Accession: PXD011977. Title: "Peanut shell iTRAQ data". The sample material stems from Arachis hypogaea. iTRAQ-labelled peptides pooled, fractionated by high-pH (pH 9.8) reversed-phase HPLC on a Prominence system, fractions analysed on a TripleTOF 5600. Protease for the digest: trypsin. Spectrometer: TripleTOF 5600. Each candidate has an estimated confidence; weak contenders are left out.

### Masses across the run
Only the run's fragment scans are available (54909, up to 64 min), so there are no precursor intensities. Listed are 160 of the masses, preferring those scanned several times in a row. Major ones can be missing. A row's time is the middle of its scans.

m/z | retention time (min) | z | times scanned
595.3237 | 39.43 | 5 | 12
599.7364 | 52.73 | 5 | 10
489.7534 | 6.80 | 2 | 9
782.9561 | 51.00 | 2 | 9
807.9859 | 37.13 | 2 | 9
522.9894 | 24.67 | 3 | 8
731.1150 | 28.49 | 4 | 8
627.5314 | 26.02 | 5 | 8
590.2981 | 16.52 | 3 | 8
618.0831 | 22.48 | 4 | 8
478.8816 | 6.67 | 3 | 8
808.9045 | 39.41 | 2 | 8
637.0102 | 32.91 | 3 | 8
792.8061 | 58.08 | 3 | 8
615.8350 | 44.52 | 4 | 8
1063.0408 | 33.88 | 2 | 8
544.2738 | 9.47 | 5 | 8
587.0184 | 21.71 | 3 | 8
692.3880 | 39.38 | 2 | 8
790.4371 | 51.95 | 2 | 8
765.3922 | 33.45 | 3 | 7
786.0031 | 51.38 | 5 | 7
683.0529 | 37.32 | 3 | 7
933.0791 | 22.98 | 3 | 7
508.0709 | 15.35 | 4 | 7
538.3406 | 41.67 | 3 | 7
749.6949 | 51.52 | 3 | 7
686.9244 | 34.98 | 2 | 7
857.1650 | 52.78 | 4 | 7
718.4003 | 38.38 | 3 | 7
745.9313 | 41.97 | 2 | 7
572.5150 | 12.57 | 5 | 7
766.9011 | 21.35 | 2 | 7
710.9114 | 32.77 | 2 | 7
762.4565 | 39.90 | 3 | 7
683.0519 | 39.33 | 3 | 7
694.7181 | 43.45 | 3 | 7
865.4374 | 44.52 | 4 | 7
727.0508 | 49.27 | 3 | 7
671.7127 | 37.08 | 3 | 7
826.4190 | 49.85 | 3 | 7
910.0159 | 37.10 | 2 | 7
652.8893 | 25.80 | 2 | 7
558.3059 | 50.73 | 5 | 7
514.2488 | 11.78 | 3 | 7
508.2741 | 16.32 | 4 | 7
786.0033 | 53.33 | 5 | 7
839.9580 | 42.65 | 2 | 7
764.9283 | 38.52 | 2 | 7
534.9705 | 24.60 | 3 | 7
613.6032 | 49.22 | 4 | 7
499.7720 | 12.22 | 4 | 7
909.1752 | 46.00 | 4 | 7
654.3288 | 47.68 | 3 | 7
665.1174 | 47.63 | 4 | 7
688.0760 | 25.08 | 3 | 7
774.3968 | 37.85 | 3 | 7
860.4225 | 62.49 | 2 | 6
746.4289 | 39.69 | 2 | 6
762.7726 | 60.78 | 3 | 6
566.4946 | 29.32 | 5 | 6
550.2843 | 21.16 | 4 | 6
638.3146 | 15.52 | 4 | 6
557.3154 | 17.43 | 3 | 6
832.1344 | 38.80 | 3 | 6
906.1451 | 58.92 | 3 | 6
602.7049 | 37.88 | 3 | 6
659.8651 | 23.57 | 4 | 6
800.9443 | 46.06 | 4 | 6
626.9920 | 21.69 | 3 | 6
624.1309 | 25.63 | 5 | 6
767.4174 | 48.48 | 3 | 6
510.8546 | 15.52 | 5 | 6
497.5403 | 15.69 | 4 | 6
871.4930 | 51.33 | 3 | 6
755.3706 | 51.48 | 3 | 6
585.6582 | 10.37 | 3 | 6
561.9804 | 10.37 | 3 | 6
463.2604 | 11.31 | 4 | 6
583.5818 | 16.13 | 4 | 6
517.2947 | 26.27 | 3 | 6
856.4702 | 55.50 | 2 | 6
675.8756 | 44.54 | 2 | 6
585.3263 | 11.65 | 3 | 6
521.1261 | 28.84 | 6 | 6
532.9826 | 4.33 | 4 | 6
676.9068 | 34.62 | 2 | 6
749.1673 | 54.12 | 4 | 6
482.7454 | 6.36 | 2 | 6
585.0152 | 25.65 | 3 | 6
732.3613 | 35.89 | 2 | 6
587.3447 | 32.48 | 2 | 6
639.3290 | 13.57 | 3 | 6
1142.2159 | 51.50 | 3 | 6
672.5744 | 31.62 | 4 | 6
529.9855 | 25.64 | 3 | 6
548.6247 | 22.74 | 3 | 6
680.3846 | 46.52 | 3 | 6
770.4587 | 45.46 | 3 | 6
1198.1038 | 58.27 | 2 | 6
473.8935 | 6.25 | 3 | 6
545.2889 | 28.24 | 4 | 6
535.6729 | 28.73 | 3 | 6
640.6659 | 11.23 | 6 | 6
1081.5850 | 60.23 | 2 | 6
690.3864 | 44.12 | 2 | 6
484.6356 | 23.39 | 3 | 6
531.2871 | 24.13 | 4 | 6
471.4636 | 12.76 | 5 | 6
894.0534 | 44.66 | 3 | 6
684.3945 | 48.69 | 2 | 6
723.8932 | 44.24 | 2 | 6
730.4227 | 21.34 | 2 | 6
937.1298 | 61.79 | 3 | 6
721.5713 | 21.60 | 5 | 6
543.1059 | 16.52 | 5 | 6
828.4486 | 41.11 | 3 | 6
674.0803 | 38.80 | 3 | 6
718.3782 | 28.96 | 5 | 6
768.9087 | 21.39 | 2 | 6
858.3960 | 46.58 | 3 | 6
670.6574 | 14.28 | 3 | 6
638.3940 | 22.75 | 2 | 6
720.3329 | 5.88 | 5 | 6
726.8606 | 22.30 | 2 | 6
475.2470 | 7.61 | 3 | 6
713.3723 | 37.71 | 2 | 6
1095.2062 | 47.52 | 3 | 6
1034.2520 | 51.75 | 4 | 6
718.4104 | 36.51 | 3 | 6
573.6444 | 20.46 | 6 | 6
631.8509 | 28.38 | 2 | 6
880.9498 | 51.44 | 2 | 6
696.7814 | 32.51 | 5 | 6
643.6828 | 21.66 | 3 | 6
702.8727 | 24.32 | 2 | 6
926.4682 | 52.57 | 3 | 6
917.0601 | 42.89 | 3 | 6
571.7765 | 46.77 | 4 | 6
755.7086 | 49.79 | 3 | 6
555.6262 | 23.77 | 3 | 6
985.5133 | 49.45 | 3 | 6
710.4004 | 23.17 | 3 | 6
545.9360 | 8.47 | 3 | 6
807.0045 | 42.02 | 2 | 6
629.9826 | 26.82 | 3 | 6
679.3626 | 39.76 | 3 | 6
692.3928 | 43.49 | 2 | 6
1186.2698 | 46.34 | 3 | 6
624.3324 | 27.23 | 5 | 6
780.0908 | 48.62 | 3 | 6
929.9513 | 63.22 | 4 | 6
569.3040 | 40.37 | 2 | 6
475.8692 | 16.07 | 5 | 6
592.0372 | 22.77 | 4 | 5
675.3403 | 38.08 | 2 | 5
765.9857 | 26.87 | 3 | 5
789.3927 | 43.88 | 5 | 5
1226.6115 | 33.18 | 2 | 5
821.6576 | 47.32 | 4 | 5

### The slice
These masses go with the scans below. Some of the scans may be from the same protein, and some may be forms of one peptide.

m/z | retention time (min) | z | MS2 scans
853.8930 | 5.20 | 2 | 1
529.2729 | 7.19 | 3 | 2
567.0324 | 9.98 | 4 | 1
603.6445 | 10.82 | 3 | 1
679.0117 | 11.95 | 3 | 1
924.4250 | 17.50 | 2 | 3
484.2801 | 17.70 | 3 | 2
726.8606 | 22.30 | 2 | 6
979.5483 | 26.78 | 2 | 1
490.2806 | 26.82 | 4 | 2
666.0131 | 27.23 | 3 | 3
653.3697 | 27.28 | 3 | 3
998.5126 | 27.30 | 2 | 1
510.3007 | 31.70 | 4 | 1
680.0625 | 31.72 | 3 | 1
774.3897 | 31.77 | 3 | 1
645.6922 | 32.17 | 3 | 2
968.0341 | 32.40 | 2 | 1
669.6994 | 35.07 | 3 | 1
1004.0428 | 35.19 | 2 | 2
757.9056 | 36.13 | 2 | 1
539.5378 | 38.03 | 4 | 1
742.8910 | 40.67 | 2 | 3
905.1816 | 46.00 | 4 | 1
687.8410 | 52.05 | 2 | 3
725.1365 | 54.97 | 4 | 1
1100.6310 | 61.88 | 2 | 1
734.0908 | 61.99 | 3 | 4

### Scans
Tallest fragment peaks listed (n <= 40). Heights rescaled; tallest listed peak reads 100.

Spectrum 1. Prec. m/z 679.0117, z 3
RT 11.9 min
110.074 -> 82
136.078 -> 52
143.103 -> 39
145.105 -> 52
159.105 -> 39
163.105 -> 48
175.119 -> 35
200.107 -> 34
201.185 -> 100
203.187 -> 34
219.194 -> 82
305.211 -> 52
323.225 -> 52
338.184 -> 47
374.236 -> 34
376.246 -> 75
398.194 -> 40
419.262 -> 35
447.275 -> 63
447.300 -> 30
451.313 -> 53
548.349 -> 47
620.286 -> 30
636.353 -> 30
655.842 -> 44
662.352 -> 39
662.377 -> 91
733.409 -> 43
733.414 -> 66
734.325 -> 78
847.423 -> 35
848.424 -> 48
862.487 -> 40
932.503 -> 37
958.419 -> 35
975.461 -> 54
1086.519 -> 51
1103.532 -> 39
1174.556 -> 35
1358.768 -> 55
Candidate: [iTRAQ8plex]-AATNAQAQQLDSDREL (confidence 0.99)
From: Thioredoxin domain-containing protein (Ahy_B06g081145, A0A444YKB7)
Assignments:
- 662.38: b4
- 734.33: y6
- 376.25: b1
- 733.41: b5
- 447.28: b2
- 975.46: y8
- 305.21: intact tag
- 1086.52: y9-17
- 1103.53: y9
- 932.50: b7
- 847.42: y7
- 1174.56: y10

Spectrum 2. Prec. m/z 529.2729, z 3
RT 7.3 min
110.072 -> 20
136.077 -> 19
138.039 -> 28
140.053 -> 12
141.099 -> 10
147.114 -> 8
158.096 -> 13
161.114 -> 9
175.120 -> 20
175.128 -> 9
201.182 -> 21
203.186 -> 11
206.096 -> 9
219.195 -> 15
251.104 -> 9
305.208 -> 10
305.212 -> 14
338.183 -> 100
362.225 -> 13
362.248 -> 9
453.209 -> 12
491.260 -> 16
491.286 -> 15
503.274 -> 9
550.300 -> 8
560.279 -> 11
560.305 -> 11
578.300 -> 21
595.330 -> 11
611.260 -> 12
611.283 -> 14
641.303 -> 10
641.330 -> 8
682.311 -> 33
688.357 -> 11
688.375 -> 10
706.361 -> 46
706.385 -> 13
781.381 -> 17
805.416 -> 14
Candidate: [iTRAQ8plex]-GESQVVAGTN[Deamidated]YR (confidence 0.99)
From: Cystatin domain-containing protein (Ahy_B04g069555, A0A444ZCY5)
Assignments:
- 338.18: y2
- 706.36: b4
- 682.31: y6
- 578.30: b3
- 175.12: y1
- 136.08: imm. Y
- 781.38: y7
- 491.29: b2
- 305.21: intact tag
- 611.28: y5
- 453.21: y3
- 688.36: b4-18
- 560.31: b3-18

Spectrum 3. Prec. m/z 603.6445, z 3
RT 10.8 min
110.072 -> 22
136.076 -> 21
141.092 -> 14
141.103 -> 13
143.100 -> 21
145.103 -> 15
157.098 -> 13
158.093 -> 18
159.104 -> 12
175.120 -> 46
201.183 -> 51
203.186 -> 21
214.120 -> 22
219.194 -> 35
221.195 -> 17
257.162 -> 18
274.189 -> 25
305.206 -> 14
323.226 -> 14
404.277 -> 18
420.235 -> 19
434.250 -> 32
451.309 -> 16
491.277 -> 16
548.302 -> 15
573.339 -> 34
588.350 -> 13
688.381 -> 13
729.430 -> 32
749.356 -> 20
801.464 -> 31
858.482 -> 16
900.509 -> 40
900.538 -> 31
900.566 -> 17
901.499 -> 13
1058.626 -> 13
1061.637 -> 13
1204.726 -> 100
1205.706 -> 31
Candidate: [iTRAQ8plex]-ENSNTTEGVGLEVR (confidence 0.99)
From: Uncharacterized protein (Ahy_A08g040019, A0A445BY01)
Assignments:
- 175.12: y1
- 573.34: y5
- 729.43: y7
- 274.19: y2
- 214.12: int. GVG
- 257.16: y2-17
- 158.09: y1-17
- 858.48: y8
- 548.30: b2

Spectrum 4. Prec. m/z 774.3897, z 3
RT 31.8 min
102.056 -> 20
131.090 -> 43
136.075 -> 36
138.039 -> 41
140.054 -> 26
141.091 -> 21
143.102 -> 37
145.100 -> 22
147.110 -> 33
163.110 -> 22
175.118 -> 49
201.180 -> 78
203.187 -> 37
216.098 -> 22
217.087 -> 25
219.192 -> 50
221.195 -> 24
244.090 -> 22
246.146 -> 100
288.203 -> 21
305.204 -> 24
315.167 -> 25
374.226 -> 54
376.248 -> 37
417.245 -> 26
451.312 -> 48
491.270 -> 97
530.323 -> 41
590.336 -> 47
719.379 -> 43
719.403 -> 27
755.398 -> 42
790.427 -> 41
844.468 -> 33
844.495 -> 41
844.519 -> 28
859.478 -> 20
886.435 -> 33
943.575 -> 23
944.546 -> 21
Candidate: [iTRAQ8plex]-ADVEASEQDEVSQVLLER (confidence 0.99)
From: alpha,alpha-trehalose-phosphate synthase (UDP-forming) (Ahy_A01g001450, A0A445ENQ5)
Assignments:
- 491.27: b2
- 175.12: y1
- 590.34: b3
- 719.38: b4
- 790.43: b5
- 530.32: y4
- 844.50: y7
- 376.25: b1
- 417.25: y3
- 315.17: int. VSQ
- 943.58: y8
- 102.06: imm. E

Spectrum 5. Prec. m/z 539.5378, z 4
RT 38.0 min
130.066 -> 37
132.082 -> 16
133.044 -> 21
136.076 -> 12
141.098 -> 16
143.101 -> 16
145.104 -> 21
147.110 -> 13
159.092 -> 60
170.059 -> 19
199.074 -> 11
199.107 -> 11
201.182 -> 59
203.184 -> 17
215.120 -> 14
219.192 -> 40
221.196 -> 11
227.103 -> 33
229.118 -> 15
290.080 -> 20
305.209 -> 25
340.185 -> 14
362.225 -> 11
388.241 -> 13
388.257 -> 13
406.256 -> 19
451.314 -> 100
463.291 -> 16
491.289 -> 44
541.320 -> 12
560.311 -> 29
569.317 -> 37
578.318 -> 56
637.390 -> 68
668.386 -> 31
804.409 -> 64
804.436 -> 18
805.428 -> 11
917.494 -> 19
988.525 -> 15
Candidate: [iTRAQ8plex]-WSPELAAAC[Carbamidomethyl]EVWK[iTRAQ8plex] (confidence 0.99)
From: Ribulose bisphosphate carboxylase large chain (Ahy_B02g059664, A0A445AH34)
Assignments:
- 451.31: y1
- 637.39: y2
- 804.41: b4
- 159.09: imm. W
- 578.32: b2
- 491.29: b1
- 560.31: b2-18
- 305.21: intact tag
- 917.49: b5
- 463.29: a1
- 229.12: int. EV
- 988.53: b6
- 340.19: int. PEL

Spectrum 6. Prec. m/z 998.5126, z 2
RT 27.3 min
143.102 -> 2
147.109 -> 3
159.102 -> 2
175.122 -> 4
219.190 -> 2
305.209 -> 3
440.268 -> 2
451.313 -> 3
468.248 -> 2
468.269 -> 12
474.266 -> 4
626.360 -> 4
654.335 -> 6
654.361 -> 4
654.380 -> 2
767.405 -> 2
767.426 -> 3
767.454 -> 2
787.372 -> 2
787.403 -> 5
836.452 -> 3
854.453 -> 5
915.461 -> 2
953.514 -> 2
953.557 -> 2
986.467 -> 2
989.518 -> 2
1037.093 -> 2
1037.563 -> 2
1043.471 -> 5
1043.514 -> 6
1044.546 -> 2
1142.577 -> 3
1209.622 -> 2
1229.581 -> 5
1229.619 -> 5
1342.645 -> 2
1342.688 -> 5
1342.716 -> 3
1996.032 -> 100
Candidate: [iTRAQ8plex]-YWLSVGAQPSEAVER (confidence 0.99)
From: Ribosomal protein S16 (Ahy_B01g054968, A0A445AUR2)
Assignments:
- 468.27: b1
- 1043.51: y10
- 1229.62: y12
- 1342.69: y13
- 787.40: y7
- 654.36: b2
- 175.12: y1
- 474.27: y4
- 626.36: a2
- 767.43: b3
- 1142.58: y11
- 836.45: b4-18
- 989.52: precursor-18^2+
- 915.46: y8
- 953.56: b5

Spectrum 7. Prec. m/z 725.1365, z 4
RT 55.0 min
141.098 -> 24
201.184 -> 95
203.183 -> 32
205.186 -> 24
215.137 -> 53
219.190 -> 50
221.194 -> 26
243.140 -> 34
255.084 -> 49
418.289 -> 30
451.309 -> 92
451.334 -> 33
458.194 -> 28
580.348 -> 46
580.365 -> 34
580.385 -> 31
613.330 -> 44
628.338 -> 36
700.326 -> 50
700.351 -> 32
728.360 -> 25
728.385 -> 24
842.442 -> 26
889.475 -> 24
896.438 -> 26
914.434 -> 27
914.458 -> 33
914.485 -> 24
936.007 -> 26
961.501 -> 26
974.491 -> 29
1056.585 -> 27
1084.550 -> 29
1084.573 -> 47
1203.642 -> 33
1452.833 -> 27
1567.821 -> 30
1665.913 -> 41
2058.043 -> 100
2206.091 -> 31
Candidate: LEGERDITLGFVDLLRDDFIEK[iTRAQ8plex] (confidence 0.90)
From: Ribulose bisphosphate carboxylase large chain (Ahy_B02g059664, A0A445AH34)
Assignments:
- 2058.04: b18
- 451.31: y1
- 215.14: a2
- 700.33: b6
- 1084.57: b10
- 580.37: y2
- 914.46: b8
- 1452.83: y9
- 896.44: b8-18
- 936.01: y13^2+
- 914.49: b16^2+

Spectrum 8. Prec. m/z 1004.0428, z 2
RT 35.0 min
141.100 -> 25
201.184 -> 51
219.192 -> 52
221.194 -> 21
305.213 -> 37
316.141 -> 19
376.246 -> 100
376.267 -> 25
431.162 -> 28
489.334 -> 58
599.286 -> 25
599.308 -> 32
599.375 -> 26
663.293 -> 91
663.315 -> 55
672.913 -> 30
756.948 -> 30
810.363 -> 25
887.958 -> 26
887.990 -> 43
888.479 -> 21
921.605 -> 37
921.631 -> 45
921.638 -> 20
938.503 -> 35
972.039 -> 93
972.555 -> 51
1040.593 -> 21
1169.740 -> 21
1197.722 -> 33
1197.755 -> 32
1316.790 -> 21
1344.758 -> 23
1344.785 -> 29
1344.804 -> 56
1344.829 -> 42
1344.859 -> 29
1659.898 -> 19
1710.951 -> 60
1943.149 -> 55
Candidate: [iTRAQ8plex]-AIK[iTRAQ8plex]FEFPAM[Oxidation]DTL (confidence 0.99)
From: Ribulose bisphosphate carboxylase large chain (Ahy_B02g059664, A0A445AH34)
Assignments:
- 376.25: b1
- 663.29: y6
- 1710.95: b10-64
- 489.33: b2
- 1344.80: b6
- 921.63: b3
- 887.99: b10^2+
- 305.21: intact tag
- 938.50: b11^2+
- 1197.76: b5
- 672.91: b6^2+
- 756.95: b8^2+
- 810.36: y7
- 1169.74: a5
- 1659.90: b9

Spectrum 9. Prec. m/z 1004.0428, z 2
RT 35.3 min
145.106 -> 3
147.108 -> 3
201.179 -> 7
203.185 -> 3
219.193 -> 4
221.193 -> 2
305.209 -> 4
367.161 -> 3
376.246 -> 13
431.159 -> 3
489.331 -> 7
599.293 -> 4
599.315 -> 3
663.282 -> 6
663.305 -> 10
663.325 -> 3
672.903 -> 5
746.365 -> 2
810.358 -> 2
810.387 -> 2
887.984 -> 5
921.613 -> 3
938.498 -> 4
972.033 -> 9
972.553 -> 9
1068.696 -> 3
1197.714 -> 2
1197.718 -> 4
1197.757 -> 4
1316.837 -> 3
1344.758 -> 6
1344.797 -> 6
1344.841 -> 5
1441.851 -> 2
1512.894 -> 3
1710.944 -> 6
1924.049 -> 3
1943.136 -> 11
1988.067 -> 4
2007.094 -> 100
Same precursor as scan 8 and at about the same time. Recurring here: scan 8's b3, b5, b6, b6^2+, b10^2+, b11^2+, y6 and y7.
Candidate: [iTRAQ8plex]-AIK[iTRAQ8plex]FEFPAM[Oxidation]DTL (confidence 0.99)
From: Ribulose bisphosphate carboxylase large chain (Ahy_B02g059664, A0A445AH34)
Assignments:
- 2007.09: precursor
- 376.25: b1
- 663.31: y6
- 489.33: b2
- 1710.94: b10-64
- 1344.80: b6
- 887.98: b10^2+
- 672.90: b6^2+
- 1197.76: b5
- 305.21: intact tag
- 938.50: b11^2+
- 1512.89: b8
- 1068.70: b4
- 921.61: b3
- 431.16: int. PAM[Oxidation]D
- 746.37: y7-64
- 810.36: y7
- 1441.85: b7

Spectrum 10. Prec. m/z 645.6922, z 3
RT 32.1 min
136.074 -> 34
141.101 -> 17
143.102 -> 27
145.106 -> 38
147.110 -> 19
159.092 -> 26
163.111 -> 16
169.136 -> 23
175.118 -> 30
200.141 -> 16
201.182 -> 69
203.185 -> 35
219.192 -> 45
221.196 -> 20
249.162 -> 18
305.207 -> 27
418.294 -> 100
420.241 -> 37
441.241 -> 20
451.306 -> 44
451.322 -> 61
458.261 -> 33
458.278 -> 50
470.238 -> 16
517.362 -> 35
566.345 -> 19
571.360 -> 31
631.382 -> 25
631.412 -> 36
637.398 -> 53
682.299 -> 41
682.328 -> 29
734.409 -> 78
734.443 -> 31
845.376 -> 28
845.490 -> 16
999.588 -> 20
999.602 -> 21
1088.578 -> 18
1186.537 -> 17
Candidate: [iTRAQ8plex]-IVNVDENIYIPVSR (confidence 0.99)
From: Single-stranded DNA-binding protein (Ahy_A03g010942, A0A445DP24)
Assignments:
- 418.29: b1
- 734.41: y6
- 458.28: y4
- 631.41: b3
- 517.36: b2
- 136.07: imm. Y
- 571.36: y5
- 175.12: y1
- 441.24: y4-17
- 1088.58: b7
- 845.49: b5

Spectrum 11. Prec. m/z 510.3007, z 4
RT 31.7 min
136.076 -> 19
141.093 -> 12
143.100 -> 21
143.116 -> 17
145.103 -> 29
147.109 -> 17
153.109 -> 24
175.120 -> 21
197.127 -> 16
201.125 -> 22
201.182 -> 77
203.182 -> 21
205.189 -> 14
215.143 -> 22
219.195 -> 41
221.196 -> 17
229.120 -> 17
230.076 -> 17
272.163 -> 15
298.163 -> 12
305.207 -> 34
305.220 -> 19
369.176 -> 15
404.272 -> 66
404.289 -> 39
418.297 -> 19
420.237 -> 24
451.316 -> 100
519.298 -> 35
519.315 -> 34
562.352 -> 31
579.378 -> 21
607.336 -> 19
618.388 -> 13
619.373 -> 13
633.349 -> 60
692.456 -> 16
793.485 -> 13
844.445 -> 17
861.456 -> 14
Candidate: [iTRAQ8plex]-VN[Deamidated]NLDLTGITLQK[iTRAQ8plex] (confidence 0.90) or [iTRAQ8plex]-VNN[Deamidated]LDLTGITLQK[iTRAQ8plex] (confidence 0.10)
From: Leucine-rich repeat-containing N-terminal plant-type domain-containing protein (Ahy_B03g062140, A0A444ZT69)
Assignments, taking the likeliest candidate:
- 451.32: y1
- 633.35: b3
- 404.29: b1
- 519.32: b2
- 562.35: y2-17
- 579.38: y2
- 844.45: b5-17
- 692.46: y3
- 861.46: b5

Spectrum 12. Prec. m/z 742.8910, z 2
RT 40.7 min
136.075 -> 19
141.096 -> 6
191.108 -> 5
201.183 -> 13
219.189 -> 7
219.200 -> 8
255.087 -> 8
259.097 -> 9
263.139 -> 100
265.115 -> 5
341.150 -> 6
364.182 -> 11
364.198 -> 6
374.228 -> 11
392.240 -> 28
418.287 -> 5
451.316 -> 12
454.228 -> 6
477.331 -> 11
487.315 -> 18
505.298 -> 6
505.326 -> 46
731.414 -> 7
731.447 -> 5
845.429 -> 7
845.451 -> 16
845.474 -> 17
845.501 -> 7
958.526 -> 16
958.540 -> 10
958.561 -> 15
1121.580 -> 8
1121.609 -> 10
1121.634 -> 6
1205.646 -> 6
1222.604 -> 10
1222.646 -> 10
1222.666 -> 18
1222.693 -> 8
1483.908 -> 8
Candidate: [iTRAQ8plex]-SIPENLYTPF (confidence 0.99)
From: Phosphotransferase (Ahy_B06g079825, A0A444YG84)
Assignments:
- 263.14: y2
- 505.33: b2
- 392.24: b1
- 136.08: imm. Y
- 487.32: b2-18
- 1222.67: b8
- 845.47: b5
- 958.56: b6
- 364.18: y3
- 477.33: a2
- 1121.61: b7
- 731.41: b4
- 1205.65: b8-17
- 454.23: int. IPEN
- 265.12: int. YT

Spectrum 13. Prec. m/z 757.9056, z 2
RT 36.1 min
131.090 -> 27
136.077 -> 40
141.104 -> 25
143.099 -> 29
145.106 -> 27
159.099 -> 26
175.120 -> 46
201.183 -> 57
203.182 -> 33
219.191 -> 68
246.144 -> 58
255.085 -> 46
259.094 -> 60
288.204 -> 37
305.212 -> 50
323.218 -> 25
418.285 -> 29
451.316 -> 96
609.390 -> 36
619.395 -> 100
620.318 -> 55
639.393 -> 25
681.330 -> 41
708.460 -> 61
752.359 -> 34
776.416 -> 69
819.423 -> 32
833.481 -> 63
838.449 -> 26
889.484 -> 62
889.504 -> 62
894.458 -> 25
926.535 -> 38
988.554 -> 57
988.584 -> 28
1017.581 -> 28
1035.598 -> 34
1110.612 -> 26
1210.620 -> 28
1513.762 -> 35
Candidate: [iTRAQ8plex]-LLSDEMFSIR (confidence 0.45) or something else (confidence 0.55)
From: Transposase MuDR plant domain-containing protein (Ahy_B08g090295, A0A444XZX5), if the peptide is right
Assignments:
- 305.21: intact tag
- 175.12: y1
- 288.20: y2

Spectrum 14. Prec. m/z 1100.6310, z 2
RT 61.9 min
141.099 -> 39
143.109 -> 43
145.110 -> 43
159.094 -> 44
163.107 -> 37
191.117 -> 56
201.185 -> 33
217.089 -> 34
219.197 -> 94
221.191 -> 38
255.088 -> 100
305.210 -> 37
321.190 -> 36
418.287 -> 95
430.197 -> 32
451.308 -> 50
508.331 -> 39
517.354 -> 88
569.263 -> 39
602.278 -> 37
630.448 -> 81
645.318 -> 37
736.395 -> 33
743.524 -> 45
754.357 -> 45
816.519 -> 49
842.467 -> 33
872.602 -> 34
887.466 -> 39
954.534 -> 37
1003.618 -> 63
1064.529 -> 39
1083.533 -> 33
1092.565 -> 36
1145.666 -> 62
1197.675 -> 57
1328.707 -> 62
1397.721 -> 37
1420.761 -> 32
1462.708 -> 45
Candidate: [iTRAQ8plex]-LVLLEMAATGELFGK[iTRAQ8plex] (confidence 0.90)
From: Phosphotransferase (Ahy_B06g079825, A0A444YG84)
Assignments:
- 630.45: b3
- 1003.62: b6
- 1328.71: y10
- 1197.68: y9
- 743.52: b4
- 508.33: y2
- 305.21: intact tag
- 842.47: y13^2+

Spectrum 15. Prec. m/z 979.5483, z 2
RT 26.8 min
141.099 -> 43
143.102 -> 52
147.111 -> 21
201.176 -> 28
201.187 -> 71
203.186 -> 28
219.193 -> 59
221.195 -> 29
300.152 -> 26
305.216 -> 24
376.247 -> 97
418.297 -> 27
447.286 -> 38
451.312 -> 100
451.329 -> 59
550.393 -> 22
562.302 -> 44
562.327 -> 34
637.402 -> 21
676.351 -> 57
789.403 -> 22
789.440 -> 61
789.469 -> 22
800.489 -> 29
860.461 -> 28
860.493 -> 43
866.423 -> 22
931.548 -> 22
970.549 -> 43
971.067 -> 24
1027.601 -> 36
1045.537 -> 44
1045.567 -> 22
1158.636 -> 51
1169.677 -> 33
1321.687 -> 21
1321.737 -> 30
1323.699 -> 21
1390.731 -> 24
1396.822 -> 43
Candidate: [iTRAQ8plex]-AADNIAANLYSVK[iTRAQ8plex] (confidence 0.99)
From: Photosynthesis system II assembly factor Ycf48/Hcf136-like domain-containing protein (Ahy_B03g067815, A0A445A7Z3)
Assignments:
- 451.31: y1
- 376.25: b1
- 789.44: b5
- 676.35: b4
- 1158.64: b9
- 1396.82: y10
- 970.55: precursor-18^2+
- 860.49: b6
- 447.29: b2
- 1027.60: y6
- 1169.68: y8
- 800.49: y4
- 971.07: precursor-17^2+
- 1390.73: b11-18
- 550.39: y2
- 1045.57: b8
- 1321.69: b10

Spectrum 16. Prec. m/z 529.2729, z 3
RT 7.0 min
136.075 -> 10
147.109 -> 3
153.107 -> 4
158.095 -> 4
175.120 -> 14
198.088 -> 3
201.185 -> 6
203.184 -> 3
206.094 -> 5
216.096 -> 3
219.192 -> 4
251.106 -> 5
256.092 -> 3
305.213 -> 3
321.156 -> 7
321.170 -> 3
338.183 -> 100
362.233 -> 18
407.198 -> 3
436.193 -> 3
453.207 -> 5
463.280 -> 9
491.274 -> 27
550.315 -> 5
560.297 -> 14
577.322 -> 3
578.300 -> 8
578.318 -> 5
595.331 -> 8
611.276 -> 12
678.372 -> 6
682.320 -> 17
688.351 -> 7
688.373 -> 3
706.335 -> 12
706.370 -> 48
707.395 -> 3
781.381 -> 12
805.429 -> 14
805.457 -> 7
Same precursor as scan 2 and at about the same time. The peaks in common include that scan's b3, b4, y1, y2, y3, y5, y6 and y7.
Candidate: [iTRAQ8plex]-GESQVVAGTN[Deamidated]YR (confidence 0.99)
From: Cystatin domain-containing protein (Ahy_B04g069555, A0A444ZCY5)
Assignments:
- 338.18: y2
- 706.37: b4
- 491.27: b2
- 362.23: b1
- 682.32: y6
- 805.43: b5
- 175.12: y1
- 560.30: b3-18
- 611.28: y5
- 781.38: y7
- 136.08: imm. Y
- 463.28: a2
- 578.30: b3
- 688.35: b4-18
- 321.16: y2-17
- 678.37: a4
- 453.21: y3
- 550.32: a3
- 158.10: y1-17
- 305.21: intact tag
- 198.09: int. SQ-18
- 216.10: int. SQ

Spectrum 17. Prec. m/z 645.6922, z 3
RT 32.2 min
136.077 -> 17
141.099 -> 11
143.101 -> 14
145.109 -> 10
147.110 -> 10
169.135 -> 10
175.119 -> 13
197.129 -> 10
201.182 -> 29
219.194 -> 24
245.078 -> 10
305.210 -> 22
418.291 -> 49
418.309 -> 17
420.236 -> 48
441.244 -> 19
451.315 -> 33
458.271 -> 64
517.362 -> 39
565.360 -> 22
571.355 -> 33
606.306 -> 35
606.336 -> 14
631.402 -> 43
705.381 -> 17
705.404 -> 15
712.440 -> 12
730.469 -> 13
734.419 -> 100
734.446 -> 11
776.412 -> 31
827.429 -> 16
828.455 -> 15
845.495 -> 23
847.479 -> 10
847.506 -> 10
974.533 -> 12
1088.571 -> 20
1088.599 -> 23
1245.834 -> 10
Same precursor as scan 10 and at about the same time. The peaks in common include that scan's b2, b3, b5, b7, y1, y4, y5 and y6.
Candidate: [iTRAQ8plex]-IVNVDENIYIPVSR (confidence 0.99)
From: Single-stranded DNA-binding protein (Ahy_A03g010942, A0A445DP24)
Assignments:
- 734.42: y6
- 458.27: y4
- 418.29: b1
- 631.40: b3
- 517.36: b2
- 571.36: y5
- 845.50: b5
- 1088.60: b7
- 305.21: intact tag
- 441.24: y4-17
- 136.08: imm. Y
- 175.12: y1
- 730.47: b4
- 974.53: b6
- 169.14: int. PV-28
- 847.51: y7
- 197.13: int. PV

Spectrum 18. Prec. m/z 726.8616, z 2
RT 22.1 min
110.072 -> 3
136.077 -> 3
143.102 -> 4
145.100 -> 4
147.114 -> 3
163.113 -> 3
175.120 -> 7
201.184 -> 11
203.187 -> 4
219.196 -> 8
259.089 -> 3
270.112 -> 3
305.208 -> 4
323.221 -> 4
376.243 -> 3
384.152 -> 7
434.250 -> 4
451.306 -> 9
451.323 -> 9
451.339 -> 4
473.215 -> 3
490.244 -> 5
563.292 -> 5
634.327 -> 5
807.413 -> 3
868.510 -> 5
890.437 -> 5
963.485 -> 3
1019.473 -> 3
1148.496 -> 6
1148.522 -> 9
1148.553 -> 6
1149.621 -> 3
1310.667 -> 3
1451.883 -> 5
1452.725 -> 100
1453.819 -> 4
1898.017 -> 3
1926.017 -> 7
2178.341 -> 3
Candidate: [iTRAQ8plex]-EEALSEWER (confidence 0.75) or something else (confidence 0.25)
From: Photosynthesis system II assembly factor Ycf48/Hcf136-like domain-containing protein (Ahy_B03g067815, A0A445A7Z3), if the peptide is right
Assignments:
- 1452.73: precursor
- 175.12: y1
- 490.24: y3
- 563.29: b2
- 890.44: y7
- 634.33: b3
- 305.21: intact tag
- 434.25: b1
- 963.49: b6
- 473.22: y3-17
- 1019.47: y8

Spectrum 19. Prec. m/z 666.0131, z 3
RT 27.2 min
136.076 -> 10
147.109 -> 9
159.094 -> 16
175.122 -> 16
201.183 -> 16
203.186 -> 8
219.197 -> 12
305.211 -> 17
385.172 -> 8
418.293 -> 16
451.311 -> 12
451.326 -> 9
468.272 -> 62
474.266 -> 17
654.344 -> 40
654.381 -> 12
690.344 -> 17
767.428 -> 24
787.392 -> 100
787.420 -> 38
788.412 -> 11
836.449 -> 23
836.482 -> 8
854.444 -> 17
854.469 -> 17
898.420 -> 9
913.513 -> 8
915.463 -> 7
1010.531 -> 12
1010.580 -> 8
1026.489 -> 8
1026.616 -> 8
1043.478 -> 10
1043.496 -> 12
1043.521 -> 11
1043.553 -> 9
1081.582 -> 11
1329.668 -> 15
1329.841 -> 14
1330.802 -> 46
The same neutral mass as scan 6, at another charge and at about the same time. Shared peaks include that scan's b1, b3, y1, y4, y7, y8 and y10.
Candidate: [iTRAQ8plex]-YWLSVGAQPSEAVER (confidence 0.99)
From: Ribosomal protein S16 (Ahy_B01g054968, A0A445AUR2)
Assignments:
- 787.39: y7
- 468.27: b1
- 654.34: b2
- 767.43: b3
- 836.45: b4-18
- 690.34: y6
- 474.27: y4
- 305.21: intact tag
- 854.47: b4
- 175.12: y1
- 159.09: imm. W
- 1081.58: b7
- 1043.52: y10
- 136.08: imm. Y
- 898.42: y8-17
- 1026.49: y10-17
- 385.17: int. PSEA
- 1010.58: b6
- 915.46: y8

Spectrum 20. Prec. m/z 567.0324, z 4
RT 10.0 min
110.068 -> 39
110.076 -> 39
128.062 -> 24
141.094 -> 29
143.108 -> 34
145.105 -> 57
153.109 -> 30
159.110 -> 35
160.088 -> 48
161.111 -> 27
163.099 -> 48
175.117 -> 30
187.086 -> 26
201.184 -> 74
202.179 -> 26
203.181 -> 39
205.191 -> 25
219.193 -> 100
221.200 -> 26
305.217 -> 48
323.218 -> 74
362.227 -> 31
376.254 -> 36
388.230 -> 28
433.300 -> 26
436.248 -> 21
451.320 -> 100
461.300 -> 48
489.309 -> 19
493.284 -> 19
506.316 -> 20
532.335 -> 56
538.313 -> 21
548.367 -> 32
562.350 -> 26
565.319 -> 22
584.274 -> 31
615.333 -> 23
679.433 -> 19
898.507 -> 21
Candidate: no peptide assigned

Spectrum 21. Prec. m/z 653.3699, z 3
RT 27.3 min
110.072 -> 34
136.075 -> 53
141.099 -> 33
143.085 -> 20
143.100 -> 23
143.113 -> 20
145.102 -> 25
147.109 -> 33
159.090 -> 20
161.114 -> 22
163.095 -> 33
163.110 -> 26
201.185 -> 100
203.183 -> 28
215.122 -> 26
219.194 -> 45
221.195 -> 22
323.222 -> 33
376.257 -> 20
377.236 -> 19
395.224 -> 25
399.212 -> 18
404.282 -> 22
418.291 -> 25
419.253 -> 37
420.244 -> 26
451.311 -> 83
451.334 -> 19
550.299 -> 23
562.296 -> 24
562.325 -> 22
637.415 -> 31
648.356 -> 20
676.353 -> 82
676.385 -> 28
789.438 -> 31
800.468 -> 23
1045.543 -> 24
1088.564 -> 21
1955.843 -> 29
The same neutral mass as scan 15, at another charge. The peaks in common include scan 15's b4, b5 and y1.
Candidate: [iTRAQ8plex]-AADNIAANLYSVK[iTRAQ8plex] (confidence 0.99)
From: Photosynthesis system II assembly factor Ycf48/Hcf136-like domain-containing protein (Ahy_B03g067815, A0A445A7Z3)
Assignments:
- 451.31: y1
- 676.35: b4
- 136.08: imm. Y
- 637.42: y3
- 789.44: b5
- 1045.54: b8
- 800.47: y4
- 562.33: b3
- 648.36: a4

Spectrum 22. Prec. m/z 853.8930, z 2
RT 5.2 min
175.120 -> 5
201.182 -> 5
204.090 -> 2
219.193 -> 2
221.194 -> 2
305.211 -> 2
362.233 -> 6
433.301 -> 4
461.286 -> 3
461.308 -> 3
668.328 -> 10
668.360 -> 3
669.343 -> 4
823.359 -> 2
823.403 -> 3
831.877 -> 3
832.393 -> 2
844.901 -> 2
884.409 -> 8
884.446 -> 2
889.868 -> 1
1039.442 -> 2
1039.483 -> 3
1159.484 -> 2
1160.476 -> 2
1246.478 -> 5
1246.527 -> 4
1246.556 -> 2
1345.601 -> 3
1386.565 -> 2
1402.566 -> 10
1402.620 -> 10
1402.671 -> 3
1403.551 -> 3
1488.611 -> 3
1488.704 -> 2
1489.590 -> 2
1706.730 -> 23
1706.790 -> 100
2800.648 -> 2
Candidate: [iTRAQ8plex]-GVSC[Carbamidomethyl]DTDTQTYR (confidence 0.99)
From: Leucine-rich repeat-containing N-terminal plant-type domain-containing protein (Ahy_B03g062140, A0A444ZT69)
Assignments:
- 668.33: y5
- 884.41: y7
- 362.23: b1
- 175.12: y1
- 1246.48: y10
- 433.30: a2
- 1039.48: b7
- 823.40: b5
- 1345.60: y11
- 461.31: b2
- 844.90: precursor-18^2+
- 1159.48: y9

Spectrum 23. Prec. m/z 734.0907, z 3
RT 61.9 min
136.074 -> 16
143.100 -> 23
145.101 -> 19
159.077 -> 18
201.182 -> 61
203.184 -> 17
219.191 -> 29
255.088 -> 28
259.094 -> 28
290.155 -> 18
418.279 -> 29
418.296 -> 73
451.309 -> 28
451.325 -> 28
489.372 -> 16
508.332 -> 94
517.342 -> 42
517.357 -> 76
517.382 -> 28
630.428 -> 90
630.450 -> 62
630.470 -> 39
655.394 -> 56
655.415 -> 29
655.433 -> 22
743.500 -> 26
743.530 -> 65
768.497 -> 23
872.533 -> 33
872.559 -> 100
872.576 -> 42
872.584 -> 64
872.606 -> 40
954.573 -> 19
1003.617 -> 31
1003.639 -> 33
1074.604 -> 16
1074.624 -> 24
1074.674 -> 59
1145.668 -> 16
Same neutral mass as scan 14, in a different charge state and at about the same time. The peaks in common include that scan's b3, b4, b6 and y2.
Candidate: [iTRAQ8plex]-LVLLEMAATGELFGK[iTRAQ8plex] (confidence 0.99)
From: Phosphotransferase (Ahy_B06g079825, A0A444YG84)
Assignments:
- 508.33: y2
- 517.36: b2
- 418.30: b1
- 743.53: b4
- 630.45: b3
- 1074.67: b7
- 872.58: b5
- 1003.62: b6
- 655.42: y3
- 451.33: y1
- 768.50: y4
- 954.57: y6
- 159.08: int. TG
- 1145.67: b8
- 489.37: a2

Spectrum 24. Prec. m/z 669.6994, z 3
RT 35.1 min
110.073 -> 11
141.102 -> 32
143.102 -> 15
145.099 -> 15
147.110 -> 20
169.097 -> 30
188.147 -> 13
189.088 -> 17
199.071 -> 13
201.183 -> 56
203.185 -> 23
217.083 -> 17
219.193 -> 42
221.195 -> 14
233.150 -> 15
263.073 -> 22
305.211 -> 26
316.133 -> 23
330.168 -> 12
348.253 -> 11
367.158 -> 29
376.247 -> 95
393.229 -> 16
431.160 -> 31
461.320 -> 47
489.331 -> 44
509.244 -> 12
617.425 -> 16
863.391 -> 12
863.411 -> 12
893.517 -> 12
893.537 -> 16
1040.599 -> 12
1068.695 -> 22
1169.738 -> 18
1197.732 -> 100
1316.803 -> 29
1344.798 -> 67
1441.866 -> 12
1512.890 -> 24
The same neutral mass as scan 8, in a different charge state and at about the same time. The peaks in common include scan 8's b1, b2, b5 and b6.
Candidate: [iTRAQ8plex]-AIK[iTRAQ8plex]FEFPAM[Oxidation]DTL (confidence 0.99)
From: Ribulose bisphosphate carboxylase large chain (Ahy_B02g059664, A0A445AH34)
Assignments:
- 1197.73: b5
- 376.25: b1
- 1344.80: b6
- 461.32: b3^2+
- 489.33: b2
- 141.10: int. PA-28
- 169.10: int. PA
- 1316.80: a6
- 305.21: intact tag
- 1512.89: b8
- 316.13: int. PAM[Oxidation]
- 1068.70: b4
- 1169.74: a5
- 233.15: y2
- 1441.87: b7
- 330.17: y3-18
- 348.25: a1

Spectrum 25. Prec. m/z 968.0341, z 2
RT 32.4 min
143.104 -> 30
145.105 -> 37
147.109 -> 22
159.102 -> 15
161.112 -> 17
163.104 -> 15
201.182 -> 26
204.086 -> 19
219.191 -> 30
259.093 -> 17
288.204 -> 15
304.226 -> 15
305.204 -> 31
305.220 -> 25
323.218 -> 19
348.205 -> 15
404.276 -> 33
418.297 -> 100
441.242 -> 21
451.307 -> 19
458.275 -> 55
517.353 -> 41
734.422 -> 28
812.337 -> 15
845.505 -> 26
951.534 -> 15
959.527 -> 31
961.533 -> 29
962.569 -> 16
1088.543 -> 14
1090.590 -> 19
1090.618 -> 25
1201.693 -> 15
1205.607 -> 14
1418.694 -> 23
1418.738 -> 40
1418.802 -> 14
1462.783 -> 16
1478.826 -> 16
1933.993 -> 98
The same neutral mass as scan 10, in a different charge state and at about the same time. Shared peaks include scan 10's b1, b5, y4 and y6.
Candidate: [iTRAQ8plex]-IVNVDENIYIPVSR (confidence 0.99)
From: Single-stranded DNA-binding protein (Ahy_A03g010942, A0A445DP24)
Assignments:
- 418.30: b1
- 458.28: y4
- 1418.74: y12
- 959.53: precursor-17^2+
- 961.53: y8
- 734.42: y6
- 845.51: b5
- 441.24: y4-17
- 1090.59: y9
- 1201.69: b8
- 1205.61: y10

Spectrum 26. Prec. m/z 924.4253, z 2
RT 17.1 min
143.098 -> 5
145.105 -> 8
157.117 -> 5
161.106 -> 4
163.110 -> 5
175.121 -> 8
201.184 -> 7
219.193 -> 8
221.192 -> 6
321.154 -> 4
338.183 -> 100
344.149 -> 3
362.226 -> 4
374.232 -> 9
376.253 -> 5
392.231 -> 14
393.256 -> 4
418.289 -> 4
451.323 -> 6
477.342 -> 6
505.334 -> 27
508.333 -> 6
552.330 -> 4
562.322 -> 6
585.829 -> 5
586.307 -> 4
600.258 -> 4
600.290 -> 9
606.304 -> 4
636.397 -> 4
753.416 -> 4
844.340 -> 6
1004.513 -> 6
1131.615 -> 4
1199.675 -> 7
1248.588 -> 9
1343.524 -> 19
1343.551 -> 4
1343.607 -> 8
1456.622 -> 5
Candidate: [iTRAQ8plex]-SIPSAEDEDFN[Deamidated]YR (confidence 0.99)
From: Photosynthesis system II assembly factor Ycf48/Hcf136-like domain-containing protein (Ahy_B03g067815, A0A445A7Z3)
Assignments:
- 338.18: y2
- 505.33: b2
- 1248.59: b9
- 175.12: y1
- 477.34: a2
- 844.34: y6
- 1004.51: b7
- 1456.62: y12
- 321.15: y2-17
- 1343.55: y11

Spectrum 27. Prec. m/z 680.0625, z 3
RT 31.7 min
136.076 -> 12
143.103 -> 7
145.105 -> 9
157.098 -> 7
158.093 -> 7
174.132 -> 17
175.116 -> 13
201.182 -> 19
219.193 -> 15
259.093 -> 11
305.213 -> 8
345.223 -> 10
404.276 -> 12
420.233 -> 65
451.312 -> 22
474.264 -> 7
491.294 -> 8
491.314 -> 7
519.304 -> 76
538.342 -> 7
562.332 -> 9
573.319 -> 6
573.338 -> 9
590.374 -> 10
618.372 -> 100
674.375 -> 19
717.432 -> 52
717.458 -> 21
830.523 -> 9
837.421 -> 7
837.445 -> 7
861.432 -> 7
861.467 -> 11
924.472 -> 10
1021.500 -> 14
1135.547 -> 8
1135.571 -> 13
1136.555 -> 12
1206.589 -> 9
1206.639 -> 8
Candidate: [iTRAQ8plex]-VN[Deamidated]NLDLTGITLQK[iTRAQ8plex] (confidence 0.25) or [iTRAQ8plex]-DVPSSAALPIIRPALGR with an M+1 precursor (confidence 0.10) or something else (confidence 0.65)
From: Leucine-rich repeat-containing N-terminal plant-type domain-containing protein (Ahy_B03g062140, A0A444ZT69), if the peptide is right
Assignments, taking the likeliest candidate:
- 519.30: b2
- 451.31: y1
- 404.28: b1
- 861.47: b5
- 305.21: intact tag
- 491.31: a2

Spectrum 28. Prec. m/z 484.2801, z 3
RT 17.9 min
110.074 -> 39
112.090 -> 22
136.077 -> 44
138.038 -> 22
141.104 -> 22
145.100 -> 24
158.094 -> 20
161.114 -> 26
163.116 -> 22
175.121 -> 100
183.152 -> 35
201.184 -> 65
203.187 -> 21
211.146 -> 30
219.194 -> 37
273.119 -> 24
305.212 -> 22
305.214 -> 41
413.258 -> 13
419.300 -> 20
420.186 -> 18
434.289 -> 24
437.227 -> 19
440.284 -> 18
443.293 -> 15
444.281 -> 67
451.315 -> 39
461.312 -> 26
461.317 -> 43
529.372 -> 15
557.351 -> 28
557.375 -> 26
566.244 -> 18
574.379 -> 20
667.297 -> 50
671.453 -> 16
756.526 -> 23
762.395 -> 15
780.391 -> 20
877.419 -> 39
Candidate: [iTRAQ8plex]-RLPLTEFDR (confidence 0.99)
From: Phosphotransferase (Ahy_B06g079825, A0A444YG84)
Assignments:
- 175.12: y1
- 667.30: y5
- 461.31: b1
- 557.38: b2-17
- 273.12: y2-17
- 434.29: b5-18^2+
- 305.21: intact tag
- 158.09: y1-17
- 780.39: y6
- 420.19: y3-17
- 671.45: b3
- 443.29: b5^2+

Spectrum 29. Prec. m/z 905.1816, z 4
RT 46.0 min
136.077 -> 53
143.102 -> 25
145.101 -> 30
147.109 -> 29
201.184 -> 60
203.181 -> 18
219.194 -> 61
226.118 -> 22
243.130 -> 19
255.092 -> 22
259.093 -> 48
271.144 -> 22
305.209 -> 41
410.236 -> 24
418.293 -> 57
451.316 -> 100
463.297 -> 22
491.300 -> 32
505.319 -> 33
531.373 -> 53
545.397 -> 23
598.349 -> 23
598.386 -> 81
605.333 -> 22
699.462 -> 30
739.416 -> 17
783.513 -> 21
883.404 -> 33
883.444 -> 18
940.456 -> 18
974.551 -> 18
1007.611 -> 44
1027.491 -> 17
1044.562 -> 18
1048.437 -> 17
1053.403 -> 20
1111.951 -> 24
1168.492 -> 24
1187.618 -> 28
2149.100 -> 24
Candidate: none found

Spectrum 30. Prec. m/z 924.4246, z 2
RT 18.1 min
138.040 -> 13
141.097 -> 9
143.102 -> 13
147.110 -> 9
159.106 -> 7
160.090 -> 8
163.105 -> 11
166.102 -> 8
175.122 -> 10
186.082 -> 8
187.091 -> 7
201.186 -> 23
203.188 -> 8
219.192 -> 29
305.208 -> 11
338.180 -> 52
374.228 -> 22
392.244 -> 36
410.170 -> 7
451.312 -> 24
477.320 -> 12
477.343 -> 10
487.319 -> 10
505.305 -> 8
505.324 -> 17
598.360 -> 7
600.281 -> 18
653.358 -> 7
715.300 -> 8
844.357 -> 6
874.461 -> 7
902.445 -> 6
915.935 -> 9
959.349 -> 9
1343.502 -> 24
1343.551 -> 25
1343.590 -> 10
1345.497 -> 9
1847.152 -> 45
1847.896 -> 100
Same precursor as scan 26. The peaks in common include scan 26's b2, y1, y2, y6 and y11.
Candidate: [iTRAQ8plex]-SIPSAEDEDFN[Deamidated]YR (confidence 0.98)
From: Photosynthesis system II assembly factor Ycf48/Hcf136-like domain-containing protein (Ahy_B03g067815, A0A445A7Z3)
Assignments:
- 338.18: y2
- 392.24: b1
- 1343.55: y11
- 600.28: y4
- 505.32: b2
- 175.12: y1
- 487.32: b2-18
- 477.34: a2
- 915.94: precursor-17^2+
- 715.30: y5
- 844.36: y6

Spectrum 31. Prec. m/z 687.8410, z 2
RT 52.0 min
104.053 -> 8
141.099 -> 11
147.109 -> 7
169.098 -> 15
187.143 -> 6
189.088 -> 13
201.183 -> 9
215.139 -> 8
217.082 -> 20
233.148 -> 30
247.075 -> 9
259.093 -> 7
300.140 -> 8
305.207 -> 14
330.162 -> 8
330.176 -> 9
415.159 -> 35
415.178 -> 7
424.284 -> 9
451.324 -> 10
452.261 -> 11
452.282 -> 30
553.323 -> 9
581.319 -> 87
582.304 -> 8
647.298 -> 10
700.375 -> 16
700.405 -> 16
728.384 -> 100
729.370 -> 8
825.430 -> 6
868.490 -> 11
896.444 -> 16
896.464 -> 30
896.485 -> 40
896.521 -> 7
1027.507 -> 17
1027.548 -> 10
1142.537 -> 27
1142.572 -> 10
Candidate: [iTRAQ8plex]-FEFPAMDTL (confidence 0.99)
From: Ribulose bisphosphate carboxylase large chain (Ahy_B02g059664, A0A445AH34)
Assignments:
- 728.38: b3
- 581.32: b2
- 896.49: b5
- 415.16: int. PAMD
- 452.28: b1
- 233.15: y2
- 1142.54: b7
- 1027.51: b6
- 700.41: a3
- 305.21: intact tag
- 647.30: y6
- 553.32: a2
- 424.28: a1
- 330.16: y3-18
- 104.05: imm. M
- 215.14: y2-18
- 825.43: b4

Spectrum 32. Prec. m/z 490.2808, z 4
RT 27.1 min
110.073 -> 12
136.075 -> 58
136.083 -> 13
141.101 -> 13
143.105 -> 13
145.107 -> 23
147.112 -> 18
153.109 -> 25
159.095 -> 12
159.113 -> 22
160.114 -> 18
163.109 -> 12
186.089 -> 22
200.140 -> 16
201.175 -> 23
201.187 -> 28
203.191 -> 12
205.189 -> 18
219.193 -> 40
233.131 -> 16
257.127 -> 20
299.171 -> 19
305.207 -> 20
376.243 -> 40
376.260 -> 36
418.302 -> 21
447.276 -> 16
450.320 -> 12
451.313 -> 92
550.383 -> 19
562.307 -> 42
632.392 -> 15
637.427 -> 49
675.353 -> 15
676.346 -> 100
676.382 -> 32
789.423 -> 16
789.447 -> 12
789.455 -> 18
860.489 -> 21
The same neutral mass as scan 21, in a different charge state and at about the same time. Recurring here: scan 21's b4, b5, y1 and y3.
Candidate: [iTRAQ8plex]-AADNIAANLYSVK[iTRAQ8plex] (confidence 0.99)
From: Photosynthesis system II assembly factor Ycf48/Hcf136-like domain-containing protein (Ahy_B03g067815, A0A445A7Z3)
Assignments:
- 676.35: b4
- 451.31: y1
- 136.08: imm. Y
- 637.43: y3
- 562.31: b3
- 376.24: b1
- 860.49: b6
- 305.21: intact tag
- 299.17: int. NIA
- 550.38: y2
- 447.28: b2
- 789.45: b5

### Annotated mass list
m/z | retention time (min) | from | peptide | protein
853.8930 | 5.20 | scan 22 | [iTRAQ8plex]-GVSC[Carbamidomethyl]DTDTQTYR | Leucine-rich repeat-containing N-terminal plant-type domain-containing protein (A0A444ZT69)
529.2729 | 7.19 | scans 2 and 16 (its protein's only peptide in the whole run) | [iTRAQ8plex]-GESQVVAGTN[Deamidated]YR | Cystatin domain-containing protein (A0A444ZCY5) (rests on one peptide)
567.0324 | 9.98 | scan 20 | unassigned | -
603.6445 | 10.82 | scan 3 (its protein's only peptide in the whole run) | [iTRAQ8plex]-ENSNTTEGVGLEVR | Uncharacterized protein (A0A445BY01) (rests on one peptide)
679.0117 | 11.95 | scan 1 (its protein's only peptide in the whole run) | [iTRAQ8plex]-AATNAQAQQLDSDREL | Thioredoxin domain-containing protein (A0A444YKB7) (rests on one peptide)
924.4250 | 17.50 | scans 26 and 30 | [iTRAQ8plex]-SIPSAEDEDFN[Deamidated]YR | Photosynthesis system II assembly factor Ycf48/Hcf136-like domain-containing protein (A0A445A7Z3)
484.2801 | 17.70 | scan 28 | [iTRAQ8plex]-RLPLTEFDR | Phosphotransferase (A0A444YG84)
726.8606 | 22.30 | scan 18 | [iTRAQ8plex]-EEALSEWER (uncertain) | Photosynthesis system II assembly factor Ycf48/Hcf136-like domain-containing protein (A0A445A7Z3), if the peptide is right
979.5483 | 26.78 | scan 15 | [iTRAQ8plex]-AADNIAANLYSVK[iTRAQ8plex] | Photosynthesis system II assembly factor Ycf48/Hcf136-like domain-containing protein (A0A445A7Z3)
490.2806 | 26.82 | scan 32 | [iTRAQ8plex]-AADNIAANLYSVK[iTRAQ8plex] | Photosynthesis system II assembly factor Ycf48/Hcf136-like domain-containing protein (A0A445A7Z3)
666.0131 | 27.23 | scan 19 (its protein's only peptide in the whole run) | [iTRAQ8plex]-YWLSVGAQPSEAVER | Ribosomal protein S16 (A0A445AUR2) (rests on one peptide)
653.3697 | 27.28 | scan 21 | [iTRAQ8plex]-AADNIAANLYSVK[iTRAQ8plex] | Photosynthesis system II assembly factor Ycf48/Hcf136-like domain-containing protein (A0A445A7Z3)
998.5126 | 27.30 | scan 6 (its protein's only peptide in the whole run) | [iTRAQ8plex]-YWLSVGAQPSEAVER | Ribosomal protein S16 (A0A445AUR2) (rests on one peptide)
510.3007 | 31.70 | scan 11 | [iTRAQ8plex]-VN[Deamidated]NLDLTGITLQK[iTRAQ8plex] (site uncertain) | Leucine-rich repeat-containing N-terminal plant-type domain-containing protein (A0A444ZT69)
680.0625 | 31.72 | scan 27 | [iTRAQ8plex]-VN[Deamidated]NLDLTGITLQK[iTRAQ8plex] (only a guess) | Leucine-rich repeat-containing N-terminal plant-type domain-containing protein (A0A444ZT69), if the peptide is right
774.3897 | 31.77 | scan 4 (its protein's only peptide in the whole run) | [iTRAQ8plex]-ADVEASEQDEVSQVLLER | alpha,alpha-trehalose-phosphate synthase (UDP-forming) (A0A445ENQ5) (rests on one peptide)
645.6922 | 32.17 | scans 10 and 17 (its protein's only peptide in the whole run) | [iTRAQ8plex]-IVNVDENIYIPVSR | Single-stranded DNA-binding protein (A0A445DP24) (rests on one peptide)
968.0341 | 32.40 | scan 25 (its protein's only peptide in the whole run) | [iTRAQ8plex]-IVNVDENIYIPVSR | Single-stranded DNA-binding protein (A0A445DP24) (rests on one peptide)
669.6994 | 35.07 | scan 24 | [iTRAQ8plex]-AIK[iTRAQ8plex]FEFPAM[Oxidation]DTL | Ribulose bisphosphate carboxylase large chain (A0A445AH34)
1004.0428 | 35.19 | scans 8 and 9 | [iTRAQ8plex]-AIK[iTRAQ8plex]FEFPAM[Oxidation]DTL | Ribulose bisphosphate carboxylase large chain (A0A445AH34)
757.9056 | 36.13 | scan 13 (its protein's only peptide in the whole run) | [iTRAQ8plex]-LLSDEMFSIR (only a guess) | Transposase MuDR plant domain-containing protein (A0A444XZX5), if the peptide is right (rests on one peptide)
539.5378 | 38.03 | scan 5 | [iTRAQ8plex]-WSPELAAAC[Carbamidomethyl]EVWK[iTRAQ8plex] | Ribulose bisphosphate carboxylase large chain (A0A445AH34)
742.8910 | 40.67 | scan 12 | [iTRAQ8plex]-SIPENLYTPF | Phosphotransferase (A0A444YG84)
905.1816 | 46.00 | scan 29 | unassigned | -
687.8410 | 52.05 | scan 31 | [iTRAQ8plex]-FEFPAMDTL | Ribulose bisphosphate carboxylase large chain (A0A445AH34)
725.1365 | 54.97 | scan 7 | LEGERDITLGFVDLLRDDFIEK[iTRAQ8plex] | Ribulose bisphosphate carboxylase large chain (A0A445AH34)
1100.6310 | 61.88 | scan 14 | [iTRAQ8plex]-LVLLEMAATGELFGK[iTRAQ8plex] | Phosphotransferase (A0A444YG84)
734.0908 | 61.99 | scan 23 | [iTRAQ8plex]-LVLLEMAATGELFGK[iTRAQ8plex] | Phosphotransferase (A0A444YG84)

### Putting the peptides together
- Scans 5, 7, 8, 9, 24 and 31: 4 peptides of Ribulose bisphosphate carboxylase large chain (Ahy_B02g059664, A0A445AH34). These scans cover residues 342-363 and 458-482 of its 482 residues.
- Scans 11 and 22: 2 peptides of Leucine-rich repeat-containing N-terminal plant-type domain-containing protein (Ahy_B03g062140, A0A444ZT69). These scans cover residues 70-94 of its 342 residues. Scan 27 may belong here too.
- Scans 12, 14, 23 and 28: 3 peptides of Phosphotransferase (Ahy_B06g079825, A0A444YG84). These scans cover residues 291-299 and 328-352 of its 608 residues.
- Scans 15, 21, 26, 30 and 32: 2 peptides of Photosynthesis system II assembly factor Ycf48/Hcf136-like domain-containing protein (Ahy_B03g067815, A0A445A7Z3). These scans cover residues 147-159 and 383-395 of its 416 residues. Scan 18 may belong here too.